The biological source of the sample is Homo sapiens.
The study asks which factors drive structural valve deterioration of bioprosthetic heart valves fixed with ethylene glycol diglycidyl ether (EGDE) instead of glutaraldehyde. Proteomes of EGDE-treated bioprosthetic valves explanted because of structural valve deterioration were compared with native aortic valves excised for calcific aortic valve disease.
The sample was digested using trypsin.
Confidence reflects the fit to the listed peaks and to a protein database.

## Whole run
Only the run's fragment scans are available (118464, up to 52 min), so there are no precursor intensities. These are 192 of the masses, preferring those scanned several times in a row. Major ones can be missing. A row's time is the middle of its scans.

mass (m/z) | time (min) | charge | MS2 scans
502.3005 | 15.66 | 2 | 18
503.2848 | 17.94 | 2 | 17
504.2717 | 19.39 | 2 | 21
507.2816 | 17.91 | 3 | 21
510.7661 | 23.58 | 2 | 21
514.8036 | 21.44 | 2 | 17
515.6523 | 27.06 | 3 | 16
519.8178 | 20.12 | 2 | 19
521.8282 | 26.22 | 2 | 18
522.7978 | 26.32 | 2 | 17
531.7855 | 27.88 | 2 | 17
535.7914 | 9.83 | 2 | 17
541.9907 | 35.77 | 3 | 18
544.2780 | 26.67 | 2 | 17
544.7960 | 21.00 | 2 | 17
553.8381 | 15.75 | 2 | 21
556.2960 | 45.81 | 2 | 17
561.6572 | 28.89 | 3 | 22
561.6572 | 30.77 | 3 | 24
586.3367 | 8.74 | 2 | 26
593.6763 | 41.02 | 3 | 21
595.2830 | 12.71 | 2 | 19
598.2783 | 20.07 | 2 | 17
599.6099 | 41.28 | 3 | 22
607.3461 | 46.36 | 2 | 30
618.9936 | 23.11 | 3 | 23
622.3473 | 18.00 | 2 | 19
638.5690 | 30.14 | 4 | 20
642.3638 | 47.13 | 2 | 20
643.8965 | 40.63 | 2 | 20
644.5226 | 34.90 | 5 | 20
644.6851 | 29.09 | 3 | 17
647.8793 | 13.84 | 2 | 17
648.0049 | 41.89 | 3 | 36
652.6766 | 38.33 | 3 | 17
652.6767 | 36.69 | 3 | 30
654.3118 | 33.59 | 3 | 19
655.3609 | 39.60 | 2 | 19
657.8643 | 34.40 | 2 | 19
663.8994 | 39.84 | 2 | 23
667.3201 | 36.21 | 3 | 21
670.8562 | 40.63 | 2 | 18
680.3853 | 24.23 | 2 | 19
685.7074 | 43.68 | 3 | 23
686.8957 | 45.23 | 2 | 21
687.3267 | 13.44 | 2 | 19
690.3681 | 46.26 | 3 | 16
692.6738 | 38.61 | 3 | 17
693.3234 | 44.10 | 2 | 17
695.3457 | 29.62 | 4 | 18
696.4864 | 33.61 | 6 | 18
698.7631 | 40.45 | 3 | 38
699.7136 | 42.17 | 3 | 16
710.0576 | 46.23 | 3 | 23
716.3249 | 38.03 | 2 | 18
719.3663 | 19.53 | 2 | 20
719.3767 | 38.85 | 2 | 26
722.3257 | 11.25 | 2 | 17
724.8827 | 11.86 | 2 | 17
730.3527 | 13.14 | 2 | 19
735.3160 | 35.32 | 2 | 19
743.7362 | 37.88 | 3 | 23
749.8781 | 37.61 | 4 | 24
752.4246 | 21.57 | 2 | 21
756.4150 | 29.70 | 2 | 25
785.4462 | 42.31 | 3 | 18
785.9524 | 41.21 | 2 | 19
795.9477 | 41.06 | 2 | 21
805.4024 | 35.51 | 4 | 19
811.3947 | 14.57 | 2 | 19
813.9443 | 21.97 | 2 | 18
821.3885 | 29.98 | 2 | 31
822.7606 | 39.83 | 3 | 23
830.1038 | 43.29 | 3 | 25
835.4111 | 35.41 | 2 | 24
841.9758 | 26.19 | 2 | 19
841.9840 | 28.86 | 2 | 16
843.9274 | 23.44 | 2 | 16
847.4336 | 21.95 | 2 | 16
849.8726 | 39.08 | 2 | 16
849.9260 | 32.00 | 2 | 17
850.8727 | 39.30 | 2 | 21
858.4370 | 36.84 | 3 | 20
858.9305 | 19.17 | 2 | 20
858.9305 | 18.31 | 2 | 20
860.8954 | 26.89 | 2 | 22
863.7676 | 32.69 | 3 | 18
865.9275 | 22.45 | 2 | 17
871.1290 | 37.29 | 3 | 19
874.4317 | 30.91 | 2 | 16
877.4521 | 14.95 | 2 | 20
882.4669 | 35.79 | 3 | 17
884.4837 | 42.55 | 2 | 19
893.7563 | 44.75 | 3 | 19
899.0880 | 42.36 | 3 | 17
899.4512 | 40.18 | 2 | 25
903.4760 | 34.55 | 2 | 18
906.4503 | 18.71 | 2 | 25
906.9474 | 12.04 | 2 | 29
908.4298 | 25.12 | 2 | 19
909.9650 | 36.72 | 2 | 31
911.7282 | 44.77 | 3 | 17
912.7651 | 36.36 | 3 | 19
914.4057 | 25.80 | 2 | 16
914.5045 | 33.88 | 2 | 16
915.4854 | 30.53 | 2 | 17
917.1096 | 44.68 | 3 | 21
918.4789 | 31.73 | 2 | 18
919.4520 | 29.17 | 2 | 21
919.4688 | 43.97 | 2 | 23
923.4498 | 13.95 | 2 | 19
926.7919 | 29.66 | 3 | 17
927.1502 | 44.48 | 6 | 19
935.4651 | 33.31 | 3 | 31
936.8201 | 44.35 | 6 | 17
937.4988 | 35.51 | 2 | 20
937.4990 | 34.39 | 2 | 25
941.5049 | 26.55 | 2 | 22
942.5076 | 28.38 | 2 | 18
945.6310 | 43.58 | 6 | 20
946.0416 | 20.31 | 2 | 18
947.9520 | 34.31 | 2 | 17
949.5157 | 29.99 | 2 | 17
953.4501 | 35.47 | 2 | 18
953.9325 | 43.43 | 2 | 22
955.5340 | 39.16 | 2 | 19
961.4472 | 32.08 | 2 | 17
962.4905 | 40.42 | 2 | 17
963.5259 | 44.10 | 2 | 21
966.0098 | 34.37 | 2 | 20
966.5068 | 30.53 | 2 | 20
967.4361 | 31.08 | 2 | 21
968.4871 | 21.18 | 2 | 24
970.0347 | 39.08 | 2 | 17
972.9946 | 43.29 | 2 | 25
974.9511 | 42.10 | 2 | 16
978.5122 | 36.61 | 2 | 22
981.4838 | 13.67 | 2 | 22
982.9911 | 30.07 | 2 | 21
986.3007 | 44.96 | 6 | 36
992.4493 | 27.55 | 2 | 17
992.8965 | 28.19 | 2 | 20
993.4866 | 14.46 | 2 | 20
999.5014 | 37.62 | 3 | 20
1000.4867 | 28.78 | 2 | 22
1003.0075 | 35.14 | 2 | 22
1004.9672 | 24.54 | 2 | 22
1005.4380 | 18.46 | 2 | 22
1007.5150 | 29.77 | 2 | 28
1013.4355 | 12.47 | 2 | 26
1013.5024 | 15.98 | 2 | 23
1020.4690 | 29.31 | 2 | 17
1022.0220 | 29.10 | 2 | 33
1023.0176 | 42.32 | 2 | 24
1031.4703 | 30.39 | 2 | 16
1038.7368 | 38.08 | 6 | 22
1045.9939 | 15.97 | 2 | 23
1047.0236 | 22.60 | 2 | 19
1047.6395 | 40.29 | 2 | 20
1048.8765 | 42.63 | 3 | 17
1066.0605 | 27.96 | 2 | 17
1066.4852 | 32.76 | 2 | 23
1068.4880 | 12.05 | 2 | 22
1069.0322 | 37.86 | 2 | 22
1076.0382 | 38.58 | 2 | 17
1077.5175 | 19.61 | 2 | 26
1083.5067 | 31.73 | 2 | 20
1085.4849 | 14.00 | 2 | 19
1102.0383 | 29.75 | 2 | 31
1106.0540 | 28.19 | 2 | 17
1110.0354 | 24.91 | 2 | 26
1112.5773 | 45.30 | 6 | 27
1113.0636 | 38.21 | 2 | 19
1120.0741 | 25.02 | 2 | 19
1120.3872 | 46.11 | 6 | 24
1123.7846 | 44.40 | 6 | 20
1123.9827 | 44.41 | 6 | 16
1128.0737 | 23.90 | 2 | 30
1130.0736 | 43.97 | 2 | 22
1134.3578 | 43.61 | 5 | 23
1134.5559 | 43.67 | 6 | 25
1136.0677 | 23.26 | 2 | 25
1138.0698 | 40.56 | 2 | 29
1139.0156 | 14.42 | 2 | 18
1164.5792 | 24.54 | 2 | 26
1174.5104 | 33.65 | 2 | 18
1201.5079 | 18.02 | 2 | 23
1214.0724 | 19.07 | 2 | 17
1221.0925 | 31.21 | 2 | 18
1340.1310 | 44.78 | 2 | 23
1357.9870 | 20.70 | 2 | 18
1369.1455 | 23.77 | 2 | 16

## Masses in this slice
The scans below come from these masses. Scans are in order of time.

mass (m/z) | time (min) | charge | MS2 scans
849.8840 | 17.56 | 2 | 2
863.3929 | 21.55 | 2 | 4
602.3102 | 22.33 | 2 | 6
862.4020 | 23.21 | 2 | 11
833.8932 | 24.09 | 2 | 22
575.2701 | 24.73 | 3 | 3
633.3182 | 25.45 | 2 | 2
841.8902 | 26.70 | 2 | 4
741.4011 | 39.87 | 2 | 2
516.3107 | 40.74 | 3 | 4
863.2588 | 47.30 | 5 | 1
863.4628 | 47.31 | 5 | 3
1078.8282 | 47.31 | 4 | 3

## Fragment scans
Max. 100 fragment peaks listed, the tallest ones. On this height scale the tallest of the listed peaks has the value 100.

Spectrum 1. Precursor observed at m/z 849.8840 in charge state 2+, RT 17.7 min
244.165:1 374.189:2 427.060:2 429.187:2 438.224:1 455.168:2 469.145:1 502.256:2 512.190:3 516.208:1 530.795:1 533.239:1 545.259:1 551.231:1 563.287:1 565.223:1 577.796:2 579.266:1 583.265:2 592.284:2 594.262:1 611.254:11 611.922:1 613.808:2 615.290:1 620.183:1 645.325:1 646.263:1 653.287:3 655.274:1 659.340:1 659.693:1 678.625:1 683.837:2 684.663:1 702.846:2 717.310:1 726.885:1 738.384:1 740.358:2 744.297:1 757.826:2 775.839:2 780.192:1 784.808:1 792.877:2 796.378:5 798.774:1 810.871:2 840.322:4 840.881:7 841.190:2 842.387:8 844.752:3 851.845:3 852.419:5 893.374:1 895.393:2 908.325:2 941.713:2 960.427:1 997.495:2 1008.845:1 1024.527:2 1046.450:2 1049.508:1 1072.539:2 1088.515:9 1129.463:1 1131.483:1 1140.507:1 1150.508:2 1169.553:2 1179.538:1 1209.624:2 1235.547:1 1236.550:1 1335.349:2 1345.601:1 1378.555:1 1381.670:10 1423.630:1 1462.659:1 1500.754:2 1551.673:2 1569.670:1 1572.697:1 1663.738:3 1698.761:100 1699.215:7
Sequence: no peptide assigned

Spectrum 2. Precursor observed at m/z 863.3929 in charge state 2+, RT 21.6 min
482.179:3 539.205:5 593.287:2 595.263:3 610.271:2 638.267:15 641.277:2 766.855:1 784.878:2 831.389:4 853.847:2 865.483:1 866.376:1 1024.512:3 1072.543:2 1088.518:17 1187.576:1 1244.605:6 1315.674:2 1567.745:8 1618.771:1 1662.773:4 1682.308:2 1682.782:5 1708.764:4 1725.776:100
Sequence: [Carbamyl]-DWHGVP[Oxidation]GQVDAAMAGR
Match probability: 30%
Alternatives: [Carbamyl]-DWHGVPGQVDAAM[Oxidation]AGR - 10%; other - 60%
Too few site-determining ions to place the modification firmly.
Explained peaks for the first candidate:
| m/z | ion |
|---|---|
| 482.18 | b3 |
| 539.21 | b4 |
| 610.27 | a5 |
| 638.27 | b5 |
| 1088.52 | y11 |
| 1187.58 | y12 |
| 1244.61 | y13 |
| 1567.75 | y15 |
| 1725.78 | prec |

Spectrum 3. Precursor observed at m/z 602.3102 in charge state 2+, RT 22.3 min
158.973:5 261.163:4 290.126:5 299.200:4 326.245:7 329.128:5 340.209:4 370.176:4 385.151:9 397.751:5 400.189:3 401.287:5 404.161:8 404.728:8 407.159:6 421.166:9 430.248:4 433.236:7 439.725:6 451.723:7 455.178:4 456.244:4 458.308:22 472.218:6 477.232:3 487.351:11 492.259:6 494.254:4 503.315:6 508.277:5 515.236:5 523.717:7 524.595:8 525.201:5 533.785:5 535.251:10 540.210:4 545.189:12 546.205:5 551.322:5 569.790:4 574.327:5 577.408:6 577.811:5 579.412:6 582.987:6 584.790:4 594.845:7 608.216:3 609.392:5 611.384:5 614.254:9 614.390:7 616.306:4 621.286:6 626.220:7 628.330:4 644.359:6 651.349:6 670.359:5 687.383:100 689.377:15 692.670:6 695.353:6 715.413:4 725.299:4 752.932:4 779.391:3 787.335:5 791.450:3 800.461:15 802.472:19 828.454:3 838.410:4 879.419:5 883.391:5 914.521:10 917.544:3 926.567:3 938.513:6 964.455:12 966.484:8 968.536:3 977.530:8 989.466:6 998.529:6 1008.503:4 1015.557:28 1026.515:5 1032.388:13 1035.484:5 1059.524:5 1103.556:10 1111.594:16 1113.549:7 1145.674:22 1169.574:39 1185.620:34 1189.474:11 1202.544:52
Sequence: GMTNINDGLLR
Match probability: 99%
Explained peaks:
| m/z | ion |
|---|---|
| 401.29 | y3 |
| 404.16 | b4 |
| 458.31 | y4 |
| 508.28 | y9 2+ |
| 614.25 | b6-NH3 |
| 670.36 | y6-NH3 |
| 687.38 | y6 |
| 800.46 | y7 |
| 914.52 | y8 |
| 998.53 | y9-NH3 |
| 1015.56 | y9 |

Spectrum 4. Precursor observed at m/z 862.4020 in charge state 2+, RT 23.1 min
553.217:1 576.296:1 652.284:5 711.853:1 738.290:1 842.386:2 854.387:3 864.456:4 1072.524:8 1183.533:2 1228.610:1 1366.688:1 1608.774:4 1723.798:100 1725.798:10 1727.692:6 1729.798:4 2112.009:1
Sequence: DWH[Carbamidomethyl]GVPGQVDAAMAGR
Match probability: 40%
Alternatives: other - 60%
Explained peaks:
| m/z | ion |
|---|---|
| 553.22 | b4 |
| 576.30 | y6 |
| 652.28 | b5 |
| 711.85 | y14 2+ |
| 1072.52 | y11 |
| 1228.61 | y13 |
| 1608.77 | y15 |
| 1723.80 | prec |

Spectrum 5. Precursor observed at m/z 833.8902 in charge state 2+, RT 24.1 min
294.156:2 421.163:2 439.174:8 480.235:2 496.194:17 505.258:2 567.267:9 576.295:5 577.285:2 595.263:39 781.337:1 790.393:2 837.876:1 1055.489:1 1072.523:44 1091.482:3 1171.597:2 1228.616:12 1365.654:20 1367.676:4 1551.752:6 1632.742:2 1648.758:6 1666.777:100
Sequence: DWHGVPGQVDAAMAGR
Match probability: 99%
Explained peaks:
| m/z | ion |
|---|---|
| 294.16 | internal HGV |
| 421.16 | b3-H2O |
| 439.17 | b3 |
| 480.24 | internal WHGV |
| 496.19 | b4 |
| 505.26 | y5 |
| 567.27 | a5 |
| 576.30 | y6 |
| 595.26 | b5 |
| 790.39 | y8 |
| 1055.49 | y11-NH3 |
| 1072.52 | y11 |
| 1091.48 | b10 |
| 1171.60 | y12 |
| 1228.62 | y13 |
| 1365.65 | y14 |
| 1551.75 | y15 |
| 1666.78 | prec |

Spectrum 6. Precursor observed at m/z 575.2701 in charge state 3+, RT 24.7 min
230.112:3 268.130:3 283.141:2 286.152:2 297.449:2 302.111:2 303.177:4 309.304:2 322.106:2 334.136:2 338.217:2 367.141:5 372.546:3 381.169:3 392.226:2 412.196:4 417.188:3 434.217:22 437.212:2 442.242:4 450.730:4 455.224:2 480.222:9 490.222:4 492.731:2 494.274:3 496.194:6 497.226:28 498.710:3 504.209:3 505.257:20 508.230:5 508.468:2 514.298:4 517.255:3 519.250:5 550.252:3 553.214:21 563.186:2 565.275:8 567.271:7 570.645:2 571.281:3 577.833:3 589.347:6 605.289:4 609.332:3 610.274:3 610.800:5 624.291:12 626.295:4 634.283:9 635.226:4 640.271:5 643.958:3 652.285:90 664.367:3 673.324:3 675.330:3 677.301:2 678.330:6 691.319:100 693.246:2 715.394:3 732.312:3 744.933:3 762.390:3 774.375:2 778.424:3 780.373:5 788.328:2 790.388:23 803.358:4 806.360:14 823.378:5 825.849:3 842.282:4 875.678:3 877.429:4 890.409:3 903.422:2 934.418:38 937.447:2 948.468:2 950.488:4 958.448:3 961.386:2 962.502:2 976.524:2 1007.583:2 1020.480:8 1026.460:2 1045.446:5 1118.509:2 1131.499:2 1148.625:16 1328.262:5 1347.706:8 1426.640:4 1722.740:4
Sequence: DWH[Carbamidomethyl]GVPGQVDAAMAGR
Match probability: 40%
Alternatives: [Carbamidomethyl]-DWHGVPGQVDAAMAGR - 30%; other - 30%
Too few site-determining ions to place the modification firmly.
Explained peaks for the first candidate:
| m/z | ion |
|---|---|
| 283.14 | internal PGQ |
| 286.15 | y3-NH3 |
| 302.11 | b2 |
| 303.18 | y3 |
| 381.17 | internal WH[Carbamidomethyl] |
| 417.19 | y4-NH3 |
| 434.22 | y4 |
| 496.19 | b3 |
| 505.26 | y5 |
| 553.21 | b4 |
| 610.27 | b11 2+ |
| 624.29 | a5 |
| 634.28 | b5-H2O |
| 652.29 | b5 |
| 691.32 | y7 |
| 790.39 | y8 |
| 806.36 | b7 |
| 934.42 | b8 |
| 958.45 | y10-NH3 |
| 1131.50 | b10-NH3 |

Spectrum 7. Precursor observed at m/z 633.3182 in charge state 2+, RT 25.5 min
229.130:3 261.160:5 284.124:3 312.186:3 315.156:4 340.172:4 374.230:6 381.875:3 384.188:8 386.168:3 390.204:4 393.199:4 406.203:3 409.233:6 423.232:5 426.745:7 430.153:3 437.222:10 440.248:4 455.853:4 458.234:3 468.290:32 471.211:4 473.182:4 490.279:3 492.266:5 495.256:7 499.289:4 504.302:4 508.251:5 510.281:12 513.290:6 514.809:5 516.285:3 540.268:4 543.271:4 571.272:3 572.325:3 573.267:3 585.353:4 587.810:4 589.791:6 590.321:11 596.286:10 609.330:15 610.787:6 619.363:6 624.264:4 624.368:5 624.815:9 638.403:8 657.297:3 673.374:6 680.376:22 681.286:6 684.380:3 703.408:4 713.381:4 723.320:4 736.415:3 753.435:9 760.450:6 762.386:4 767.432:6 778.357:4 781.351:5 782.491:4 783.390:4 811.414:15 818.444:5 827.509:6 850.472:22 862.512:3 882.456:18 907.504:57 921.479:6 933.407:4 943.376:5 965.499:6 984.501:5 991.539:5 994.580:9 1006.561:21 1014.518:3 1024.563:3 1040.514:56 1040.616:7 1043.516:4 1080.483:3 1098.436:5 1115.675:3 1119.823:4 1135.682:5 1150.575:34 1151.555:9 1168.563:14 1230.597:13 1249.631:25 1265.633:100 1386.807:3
Sequence: PQGTAMAVSTFR
Match probability: 99%
Explained peaks:
| m/z | ion |
|---|---|
| 384.19 | b4 |
| 406.20 | y7 2+ |
| 423.23 | y3 |
| 437.22 | b5-H2O |
| 492.27 | y4-H2O |
| 609.33 | y5 |
| 624.82 | prec-NH3 2+ |
| 657.30 | b7 |
| 680.38 | y6 |
| 811.41 | y7 |
| 882.46 | y8 |
| 965.50 | y9-H2O |
| 1040.51 | y10 |
| 1150.58 | y11-H2O |
| 1151.56 | y11-NH3 |
| 1168.56 | y11 |

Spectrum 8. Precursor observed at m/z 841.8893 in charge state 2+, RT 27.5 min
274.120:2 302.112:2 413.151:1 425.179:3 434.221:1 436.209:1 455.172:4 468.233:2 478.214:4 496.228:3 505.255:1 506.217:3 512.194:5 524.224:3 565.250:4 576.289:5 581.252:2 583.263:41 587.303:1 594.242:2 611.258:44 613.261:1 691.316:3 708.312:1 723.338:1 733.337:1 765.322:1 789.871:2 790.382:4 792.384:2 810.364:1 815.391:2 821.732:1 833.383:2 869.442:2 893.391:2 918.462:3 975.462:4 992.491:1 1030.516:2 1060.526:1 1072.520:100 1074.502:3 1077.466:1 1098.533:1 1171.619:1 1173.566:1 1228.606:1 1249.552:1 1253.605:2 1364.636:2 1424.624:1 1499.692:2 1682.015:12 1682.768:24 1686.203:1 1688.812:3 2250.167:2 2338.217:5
Compared with scan 5, this peptide measures about 16.00 Da heavier. Shared peaks include that scan's y5, y6, y8, y11 and y13. Moved by the same mass: that scan's b3 to 455.17, b4 to 512.19, b5 to 611.26.
Sequence: DWH[Oxidation]GVPGQVDAAMAGR
Match probability: 65%
Alternatives: DW[Oxidation]HGVPGQVDAAMAGR - 10%; other - 25%
Too few site-determining ions to place the modification firmly.
Explained peaks for the first candidate:
| m/z | ion |
|---|---|
| 274.12 | a2 |
| 302.11 | b2 |
| 434.22 | y4 |
| 455.17 | b3 |
| 496.23 | internal WH[Oxidation]GV |
| 505.26 | y5 |
| 512.19 | b4 |
| 576.29 | y6 |
| 581.25 | b11-NH3 2+ |
| 583.26 | a5 |
| 611.26 | b5 |
| 691.32 | y7 |
| 708.31 | b6 |
| 765.32 | b7 |
| 790.38 | y8 |
| 833.38 | prec-NH3 2+ |
| 893.39 | b8 |
| 918.46 | y9 |
| 975.46 | y10 |
| 1072.52 | y11 |
| 1228.61 | y13 |
| 1249.55 | b12 |
| 1364.64 | y14-NH3 |
| 1682.77 | prec |

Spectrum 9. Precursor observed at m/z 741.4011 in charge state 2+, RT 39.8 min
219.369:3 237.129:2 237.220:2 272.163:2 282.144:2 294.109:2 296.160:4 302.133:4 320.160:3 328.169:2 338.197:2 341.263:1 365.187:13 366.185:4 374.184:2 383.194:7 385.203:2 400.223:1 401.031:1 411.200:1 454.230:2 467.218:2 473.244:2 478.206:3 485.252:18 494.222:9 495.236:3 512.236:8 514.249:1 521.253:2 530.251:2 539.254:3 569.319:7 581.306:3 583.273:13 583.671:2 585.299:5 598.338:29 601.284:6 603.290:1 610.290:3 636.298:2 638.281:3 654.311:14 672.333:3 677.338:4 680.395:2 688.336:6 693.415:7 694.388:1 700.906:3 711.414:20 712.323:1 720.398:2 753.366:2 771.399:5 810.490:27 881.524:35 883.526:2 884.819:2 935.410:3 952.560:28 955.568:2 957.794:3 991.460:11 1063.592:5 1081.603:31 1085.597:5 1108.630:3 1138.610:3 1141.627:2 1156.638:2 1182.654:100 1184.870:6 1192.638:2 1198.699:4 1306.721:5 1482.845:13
Sequence: [Carbamidomethyl]-EITEAAVLLFYR
Match probability: 60%
Alternatives: E[Carbamidomethyl]ITEAAVLLFYR - 10%; other - 30%
Too few site-determining ions to place the modification firmly.
Explained peaks for the first candidate:
| m/z | ion |
|---|---|
| 272.16 | a2 |
| 282.14 | b2-H2O |
| 302.13 | internal TEA |
| 383.19 | b3-H2O |
| 485.25 | y3 |
| 512.24 | b4-H2O |
| 530.25 | b4 |
| 581.31 | y4-NH3 |
| 583.27 | b5-H2O |
| 598.34 | y4 |
| 601.28 | b5 |
| 654.31 | b6-H2O |
| 672.33 | b6 |
| 694.39 | y5-NH3 |
| 711.41 | y5 |
| 753.37 | b7-H2O |
| 771.40 | b7 |
| 810.49 | y6 |
| 881.52 | y7 |
| 952.56 | y8 |
| 1063.59 | y9-H2O |
| 1081.60 | y9 |
| 1182.65 | y10 |

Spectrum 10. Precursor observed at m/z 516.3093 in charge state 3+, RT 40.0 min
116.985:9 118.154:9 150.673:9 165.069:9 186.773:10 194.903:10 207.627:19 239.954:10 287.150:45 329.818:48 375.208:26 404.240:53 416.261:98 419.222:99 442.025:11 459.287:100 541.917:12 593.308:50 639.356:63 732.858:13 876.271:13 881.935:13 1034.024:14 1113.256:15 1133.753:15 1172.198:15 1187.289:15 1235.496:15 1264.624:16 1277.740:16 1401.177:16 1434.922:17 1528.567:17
Sequence: unidentified

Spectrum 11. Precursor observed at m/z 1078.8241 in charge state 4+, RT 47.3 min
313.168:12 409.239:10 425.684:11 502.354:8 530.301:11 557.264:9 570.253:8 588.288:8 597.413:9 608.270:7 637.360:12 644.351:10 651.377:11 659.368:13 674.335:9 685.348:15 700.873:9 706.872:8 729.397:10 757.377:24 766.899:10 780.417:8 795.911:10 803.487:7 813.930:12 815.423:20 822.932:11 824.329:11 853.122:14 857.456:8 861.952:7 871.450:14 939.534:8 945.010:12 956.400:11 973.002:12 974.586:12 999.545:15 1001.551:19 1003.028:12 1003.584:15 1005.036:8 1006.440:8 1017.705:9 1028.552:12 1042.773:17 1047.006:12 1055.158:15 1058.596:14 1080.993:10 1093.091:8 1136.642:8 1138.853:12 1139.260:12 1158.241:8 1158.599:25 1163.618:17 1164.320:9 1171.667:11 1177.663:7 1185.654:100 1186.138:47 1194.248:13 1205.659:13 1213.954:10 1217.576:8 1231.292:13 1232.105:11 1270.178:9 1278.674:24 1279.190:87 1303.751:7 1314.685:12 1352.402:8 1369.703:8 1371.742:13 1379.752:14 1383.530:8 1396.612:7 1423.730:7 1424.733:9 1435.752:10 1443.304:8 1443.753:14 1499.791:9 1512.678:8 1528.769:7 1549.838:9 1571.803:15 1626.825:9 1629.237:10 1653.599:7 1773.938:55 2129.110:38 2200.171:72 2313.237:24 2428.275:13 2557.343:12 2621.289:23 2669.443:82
Sequence: LFLKDNGLVGIEEQSLWGLAELLELDLTSNQLTHLPHR
Match probability: 90%
Explained peaks:
| m/z | ion |
|---|---|
| 659.37 | y5 |
| 813.93 | b15-NH3 2+ |
| 822.93 | y14 2+ |
| 1001.55 | y8 |
| 1185.65 | y21 2+ |
| 1270.18 | b23 2+ |
| 1278.67 | y22 2+ |
| 1369.70 | y24-H2O 2+ |
| 1571.80 | y27 2+ |
| 1626.83 | b15-NH3 |
| 1773.94 | y15 |
| 2129.11 | y18 |
| 2200.17 | y19 |
| 2313.24 | b21 |
| 2669.44 | y23 |

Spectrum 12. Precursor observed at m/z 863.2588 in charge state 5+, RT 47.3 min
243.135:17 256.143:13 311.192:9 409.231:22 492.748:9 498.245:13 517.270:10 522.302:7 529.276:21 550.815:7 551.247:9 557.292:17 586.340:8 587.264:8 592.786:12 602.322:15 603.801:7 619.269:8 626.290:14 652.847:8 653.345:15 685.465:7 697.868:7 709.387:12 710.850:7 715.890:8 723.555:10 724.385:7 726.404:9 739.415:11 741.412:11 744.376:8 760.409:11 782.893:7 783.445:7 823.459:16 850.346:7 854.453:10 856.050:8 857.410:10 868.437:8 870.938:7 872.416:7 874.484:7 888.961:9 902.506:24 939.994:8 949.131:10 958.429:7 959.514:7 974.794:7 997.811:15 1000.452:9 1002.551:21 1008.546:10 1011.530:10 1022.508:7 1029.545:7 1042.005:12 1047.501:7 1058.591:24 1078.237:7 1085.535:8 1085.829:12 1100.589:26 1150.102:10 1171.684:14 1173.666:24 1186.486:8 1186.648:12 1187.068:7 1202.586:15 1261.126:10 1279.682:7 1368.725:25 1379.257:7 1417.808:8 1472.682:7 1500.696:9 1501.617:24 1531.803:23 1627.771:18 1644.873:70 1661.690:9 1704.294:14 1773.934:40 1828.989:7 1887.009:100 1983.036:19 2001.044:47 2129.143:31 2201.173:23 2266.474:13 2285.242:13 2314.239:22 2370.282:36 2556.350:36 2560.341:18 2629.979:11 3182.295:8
Sequence: LFLKDNGLVGIEEQSLWGLAELLELDLTSNQLTHLPHR
Match probability: 90%
Explained peaks:
| m/z | ion |
|---|---|
| 409.23 | y3 |
| 760.41 | y6 |
| 1100.59 | y19 2+ |
| 1531.80 | y13 |
| 1644.87 | y14 |
| 1773.93 | y15 |
| 1887.01 | y16 |
| 1983.04 | b18-NH3 |
| 2001.04 | b36 2+ |
| 2129.14 | y18 |
| 2370.28 | y21 |
| 2556.35 | y22 |

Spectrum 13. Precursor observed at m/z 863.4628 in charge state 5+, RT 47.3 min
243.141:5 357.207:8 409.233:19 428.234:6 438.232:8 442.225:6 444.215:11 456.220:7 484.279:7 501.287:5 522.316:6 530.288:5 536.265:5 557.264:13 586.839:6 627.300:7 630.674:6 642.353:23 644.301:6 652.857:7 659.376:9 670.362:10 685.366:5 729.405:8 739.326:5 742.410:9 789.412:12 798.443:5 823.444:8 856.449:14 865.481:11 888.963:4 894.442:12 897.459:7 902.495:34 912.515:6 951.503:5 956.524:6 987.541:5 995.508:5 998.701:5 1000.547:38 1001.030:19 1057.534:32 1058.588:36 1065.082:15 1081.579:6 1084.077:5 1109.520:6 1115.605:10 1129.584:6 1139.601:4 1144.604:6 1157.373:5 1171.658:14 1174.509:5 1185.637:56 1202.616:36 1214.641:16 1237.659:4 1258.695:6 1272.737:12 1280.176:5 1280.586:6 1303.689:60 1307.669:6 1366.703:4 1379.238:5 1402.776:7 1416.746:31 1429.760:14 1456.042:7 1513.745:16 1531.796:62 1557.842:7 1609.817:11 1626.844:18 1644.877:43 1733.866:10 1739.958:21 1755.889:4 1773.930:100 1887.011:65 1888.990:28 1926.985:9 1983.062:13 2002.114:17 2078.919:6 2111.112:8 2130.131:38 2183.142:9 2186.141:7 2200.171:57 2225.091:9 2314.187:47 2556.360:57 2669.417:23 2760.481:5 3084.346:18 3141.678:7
Against scan 11, this peptide measures about 1.01 Da heavier. Shared peaks include scan 11's y5, y15, y19 and y21 2+.
Sequence: LFLKDN[Deamidated]GLVGIEEQSLWGLAELLELDLTSNQLTHLPHR
Match probability: 90%
Explained peaks:
| m/z | ion |
|---|---|
| 409.23 | y3 |
| 501.29 | b9 2+ |
| 522.32 | y4 |
| 642.35 | y5-NH3 |
| 659.38 | y5 |
| 742.41 | y6-H2O |
| 789.41 | b7 |
| 902.50 | b8 |
| 1000.55 | y17 2+ |
| 1001.03 | b18 2+ |
| 1058.59 | b10 |
| 1065.08 | y18 2+ |
| 1084.08 | b20-H2O 2+ |
| 1115.61 | y9 |
| 1171.66 | b11 |
| 1185.64 | y21 2+ |
| 1202.62 | y10 |
| 1303.69 | y11 |
| 1416.75 | y12 |
| 1429.76 | b13 |
| 1531.80 | y13 |
| 1557.84 | b14 |
| 1626.84 | b15-H2O |
| 1644.88 | b15 |
| 1755.89 | y15-H2O |
| 1773.93 | y15 |
| 1887.01 | y16 |
| 1926.99 | b17-NH3 |
| 1983.06 | y17-NH3 |
| 2111.11 | y18-H2O |
| 2183.14 | y19-NH3 |
| 2200.17 | y19 |
| 2314.19 | b21 |
| 2556.36 | y22 |
| 2669.42 | b24 |

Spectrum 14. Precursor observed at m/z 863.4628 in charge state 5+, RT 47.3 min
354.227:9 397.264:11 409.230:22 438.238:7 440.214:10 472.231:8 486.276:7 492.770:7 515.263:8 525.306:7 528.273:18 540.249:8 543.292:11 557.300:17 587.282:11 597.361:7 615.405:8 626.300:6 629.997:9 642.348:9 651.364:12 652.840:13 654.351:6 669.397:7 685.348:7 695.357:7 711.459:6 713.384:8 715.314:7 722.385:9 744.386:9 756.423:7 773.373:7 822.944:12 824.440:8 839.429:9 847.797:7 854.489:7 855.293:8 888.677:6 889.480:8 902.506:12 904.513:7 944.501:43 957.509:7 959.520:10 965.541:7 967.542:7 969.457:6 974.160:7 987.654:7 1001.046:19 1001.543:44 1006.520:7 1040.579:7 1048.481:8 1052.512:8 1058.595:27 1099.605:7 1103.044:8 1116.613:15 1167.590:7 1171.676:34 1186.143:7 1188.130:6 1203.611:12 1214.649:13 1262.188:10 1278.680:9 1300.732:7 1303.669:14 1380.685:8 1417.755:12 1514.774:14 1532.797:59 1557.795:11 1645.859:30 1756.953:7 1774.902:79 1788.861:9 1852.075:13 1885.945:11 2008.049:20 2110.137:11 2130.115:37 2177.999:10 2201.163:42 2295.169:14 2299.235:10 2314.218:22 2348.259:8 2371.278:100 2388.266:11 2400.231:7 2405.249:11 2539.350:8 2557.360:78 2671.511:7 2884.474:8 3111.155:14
Against scan 11, this peptide measures about 1.01 Da heavier. Moved by the same mass, divided by the ion's charge: scan 11's y18 to 2130.12, y19 to 2201.16, y21 2+ to 1186.14.
Sequence: LFLKDNGLVGIEEQSLWGLAELLELDLTSN[Deamidated]QLTHLPHR
Match probability: 55%
Alternatives: LFLKDNGLVGIEEQSLWGLAELLELDLTSNQ[Deamidated]LTHLPHR - 25%; other - 20%
Too few site-determining ions to place the modification firmly.
Explained peaks for the first candidate:
| m/z | ion |
|---|---|
| 409.23 | y3 |
| 492.77 | y8-NH3 2+ |
| 515.26 | internal QSLW |
| 630.00 | y16 3+ |
| 642.35 | y5-NH3 |
| 652.84 | y11 2+ |
| 713.38 | b6-H2O |
| 944.50 | y16 2+ |
| 1001.05 | y17 2+ |
| 1001.54 | y17 2+ M+1 |
| 1040.58 | b10-NH3 |
| 1116.61 | y9 |
| 1186.14 | y21 2+ |
| 1203.61 | y10 |
| 1417.76 | y12 |
| 1514.77 | y13-H2O |
| 1532.80 | y13 |
| 1645.86 | y14 |
| 1756.95 | b16 |
| 1774.90 | y15 |
| 2130.12 | y18 |
| 2201.16 | y19 |
| 2295.17 | b21-H2O |
| 2314.22 | y20 |
| 2371.28 | y21 |
| 2539.35 | b23 |
| 2557.36 | y22 |

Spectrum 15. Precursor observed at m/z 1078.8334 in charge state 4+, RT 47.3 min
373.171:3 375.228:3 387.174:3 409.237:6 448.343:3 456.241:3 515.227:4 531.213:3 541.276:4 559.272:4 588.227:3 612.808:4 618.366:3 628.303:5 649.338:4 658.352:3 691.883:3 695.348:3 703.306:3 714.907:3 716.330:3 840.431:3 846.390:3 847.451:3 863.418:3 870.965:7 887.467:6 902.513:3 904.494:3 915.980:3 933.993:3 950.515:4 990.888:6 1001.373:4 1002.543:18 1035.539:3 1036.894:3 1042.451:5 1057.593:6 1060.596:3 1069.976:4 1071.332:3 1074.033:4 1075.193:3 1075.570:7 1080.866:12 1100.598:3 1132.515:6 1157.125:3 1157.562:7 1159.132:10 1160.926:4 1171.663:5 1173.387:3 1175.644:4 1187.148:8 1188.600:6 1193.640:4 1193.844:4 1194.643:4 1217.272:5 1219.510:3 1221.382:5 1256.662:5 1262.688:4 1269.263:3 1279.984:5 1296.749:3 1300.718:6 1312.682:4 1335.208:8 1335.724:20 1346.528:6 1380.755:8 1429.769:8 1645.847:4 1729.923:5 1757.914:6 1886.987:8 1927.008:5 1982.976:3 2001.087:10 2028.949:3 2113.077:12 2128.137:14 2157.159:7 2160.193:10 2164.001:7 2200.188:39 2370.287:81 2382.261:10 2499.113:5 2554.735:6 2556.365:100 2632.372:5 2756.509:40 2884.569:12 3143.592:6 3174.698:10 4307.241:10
Same neutral mass as scan 12, at another charge and at about the same time. Shared peaks include scan 12's y3, y16, y19 2+, y21 and y22.
Sequence: LFLKDNGLVGIEEQSLWGLAELLELDLTSNQLTHLPHR
Match probability: 90%
Explained peaks:
| m/z | ion |
|---|---|
| 409.24 | y3 |
| 714.91 | b13 2+ |
| 887.47 | y15 2+ |
| 1057.59 | b10 |
| 1100.60 | y19 2+ |
| 1157.13 | b21 2+ |
| 1175.64 | y31 3+ |
| 1194.64 | y32 3+ |
| 1335.21 | y23 2+ |
| 1886.99 | y16 |
| 2001.09 | b36 2+ |
| 2200.19 | y19 |
| 2370.29 | y21 |
| 2556.37 | y22 |
| 2756.51 | y24 |
| 2884.57 | y25 |

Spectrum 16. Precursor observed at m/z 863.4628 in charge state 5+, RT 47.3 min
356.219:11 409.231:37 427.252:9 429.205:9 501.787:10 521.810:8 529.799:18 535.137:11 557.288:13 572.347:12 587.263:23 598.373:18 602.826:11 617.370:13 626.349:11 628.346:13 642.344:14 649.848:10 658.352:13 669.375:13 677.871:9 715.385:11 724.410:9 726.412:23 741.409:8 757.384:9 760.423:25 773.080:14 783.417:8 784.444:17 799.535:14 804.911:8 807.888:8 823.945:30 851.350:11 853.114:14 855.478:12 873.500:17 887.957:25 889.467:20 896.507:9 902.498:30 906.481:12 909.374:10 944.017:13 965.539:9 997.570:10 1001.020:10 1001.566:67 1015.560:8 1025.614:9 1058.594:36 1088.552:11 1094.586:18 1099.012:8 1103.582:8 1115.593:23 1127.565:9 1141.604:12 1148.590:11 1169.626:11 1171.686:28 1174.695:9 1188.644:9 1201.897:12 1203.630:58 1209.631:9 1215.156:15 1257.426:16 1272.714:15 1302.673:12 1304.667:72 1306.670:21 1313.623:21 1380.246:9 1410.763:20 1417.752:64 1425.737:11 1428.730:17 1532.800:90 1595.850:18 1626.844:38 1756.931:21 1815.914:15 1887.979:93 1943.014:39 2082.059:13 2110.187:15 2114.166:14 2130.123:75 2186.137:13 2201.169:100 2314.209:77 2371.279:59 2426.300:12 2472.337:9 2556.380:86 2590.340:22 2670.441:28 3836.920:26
Compared with scan 15, this peptide measures about 0.97 Da heavier. Shared peaks include scan 15's y3. Moved by the same mass, divided by the ion's charge: scan 15's y15 2+ to 887.96, y16 to 1887.98, y19 to 2201.17, y21 to 2371.28.
Sequence: LFLKDNGLVGIEEQSLWGLAELLELDLTSN[Deamidated]QLTHLPHR
Match probability: 65%
Alternatives: LFLKDN[Deamidated]GLVGIEEQSLWGLAELLELDLTSNQLTHLPHR - 20%; other - 15%
Too few site-determining ions to place the modification firmly.
Explained peaks for the first candidate:
| m/z | ion |
|---|---|
| 356.22 | internal ELL |
| 409.23 | y3 |
| 617.37 | b5 |
| 642.34 | y5-NH3 |
| 760.42 | y6 |
| 853.11 | y22 3+ |
| 855.48 | y7-H2O |
| 873.50 | y7 |
| 887.96 | y15 2+ |
| 1001.57 | y8 |
| 1148.59 | b21-NH3 2+ |
| 1203.63 | y10 |
| 1304.67 | y11 |
| 1410.76 | b13-H2O |
| 1417.75 | y12 |
| 1532.80 | y13 |
| 1626.84 | b15-NH3 |
| 1756.93 | b16 |
| 1887.98 | y16 |
| 1943.01 | b17 |
| 2130.12 | y18 |
| 2201.17 | y19 |
| 2314.21 | y20 |
| 2371.28 | y21 |
| 2426.30 | b22 |
| 2670.44 | y23 |

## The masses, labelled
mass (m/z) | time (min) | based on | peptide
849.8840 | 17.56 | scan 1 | unlabelled
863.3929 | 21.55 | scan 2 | [Carbamyl]-DWHGVP[Oxidation]GQVDAAMAGR (only a guess)
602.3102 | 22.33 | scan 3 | GMTNINDGLLR
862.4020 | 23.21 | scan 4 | DWH[Carbamidomethyl]GVPGQVDAAMAGR (only a guess)
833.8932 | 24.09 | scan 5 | DWHGVPGQVDAAMAGR
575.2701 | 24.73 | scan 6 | DWH[Carbamidomethyl]GVPGQVDAAMAGR (only a guess)
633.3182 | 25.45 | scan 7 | PQGTAMAVSTFR
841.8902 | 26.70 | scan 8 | DWH[Oxidation]GVPGQVDAAMAGR (uncertain)
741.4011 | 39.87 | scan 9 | [Carbamidomethyl]-EITEAAVLLFYR (uncertain)
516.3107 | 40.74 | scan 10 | unlabelled
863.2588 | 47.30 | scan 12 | LFLKDNGLVGIEEQSLWGLAELLELDLTSNQLTHLPHR
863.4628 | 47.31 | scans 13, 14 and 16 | LFLKDN[Deamidated]GLVGIEEQSLWGLAELLELDLTSNQLTHLPHR
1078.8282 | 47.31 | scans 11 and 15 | LFLKDNGLVGIEEQSLWGLAELLELDLTSNQLTHLPHR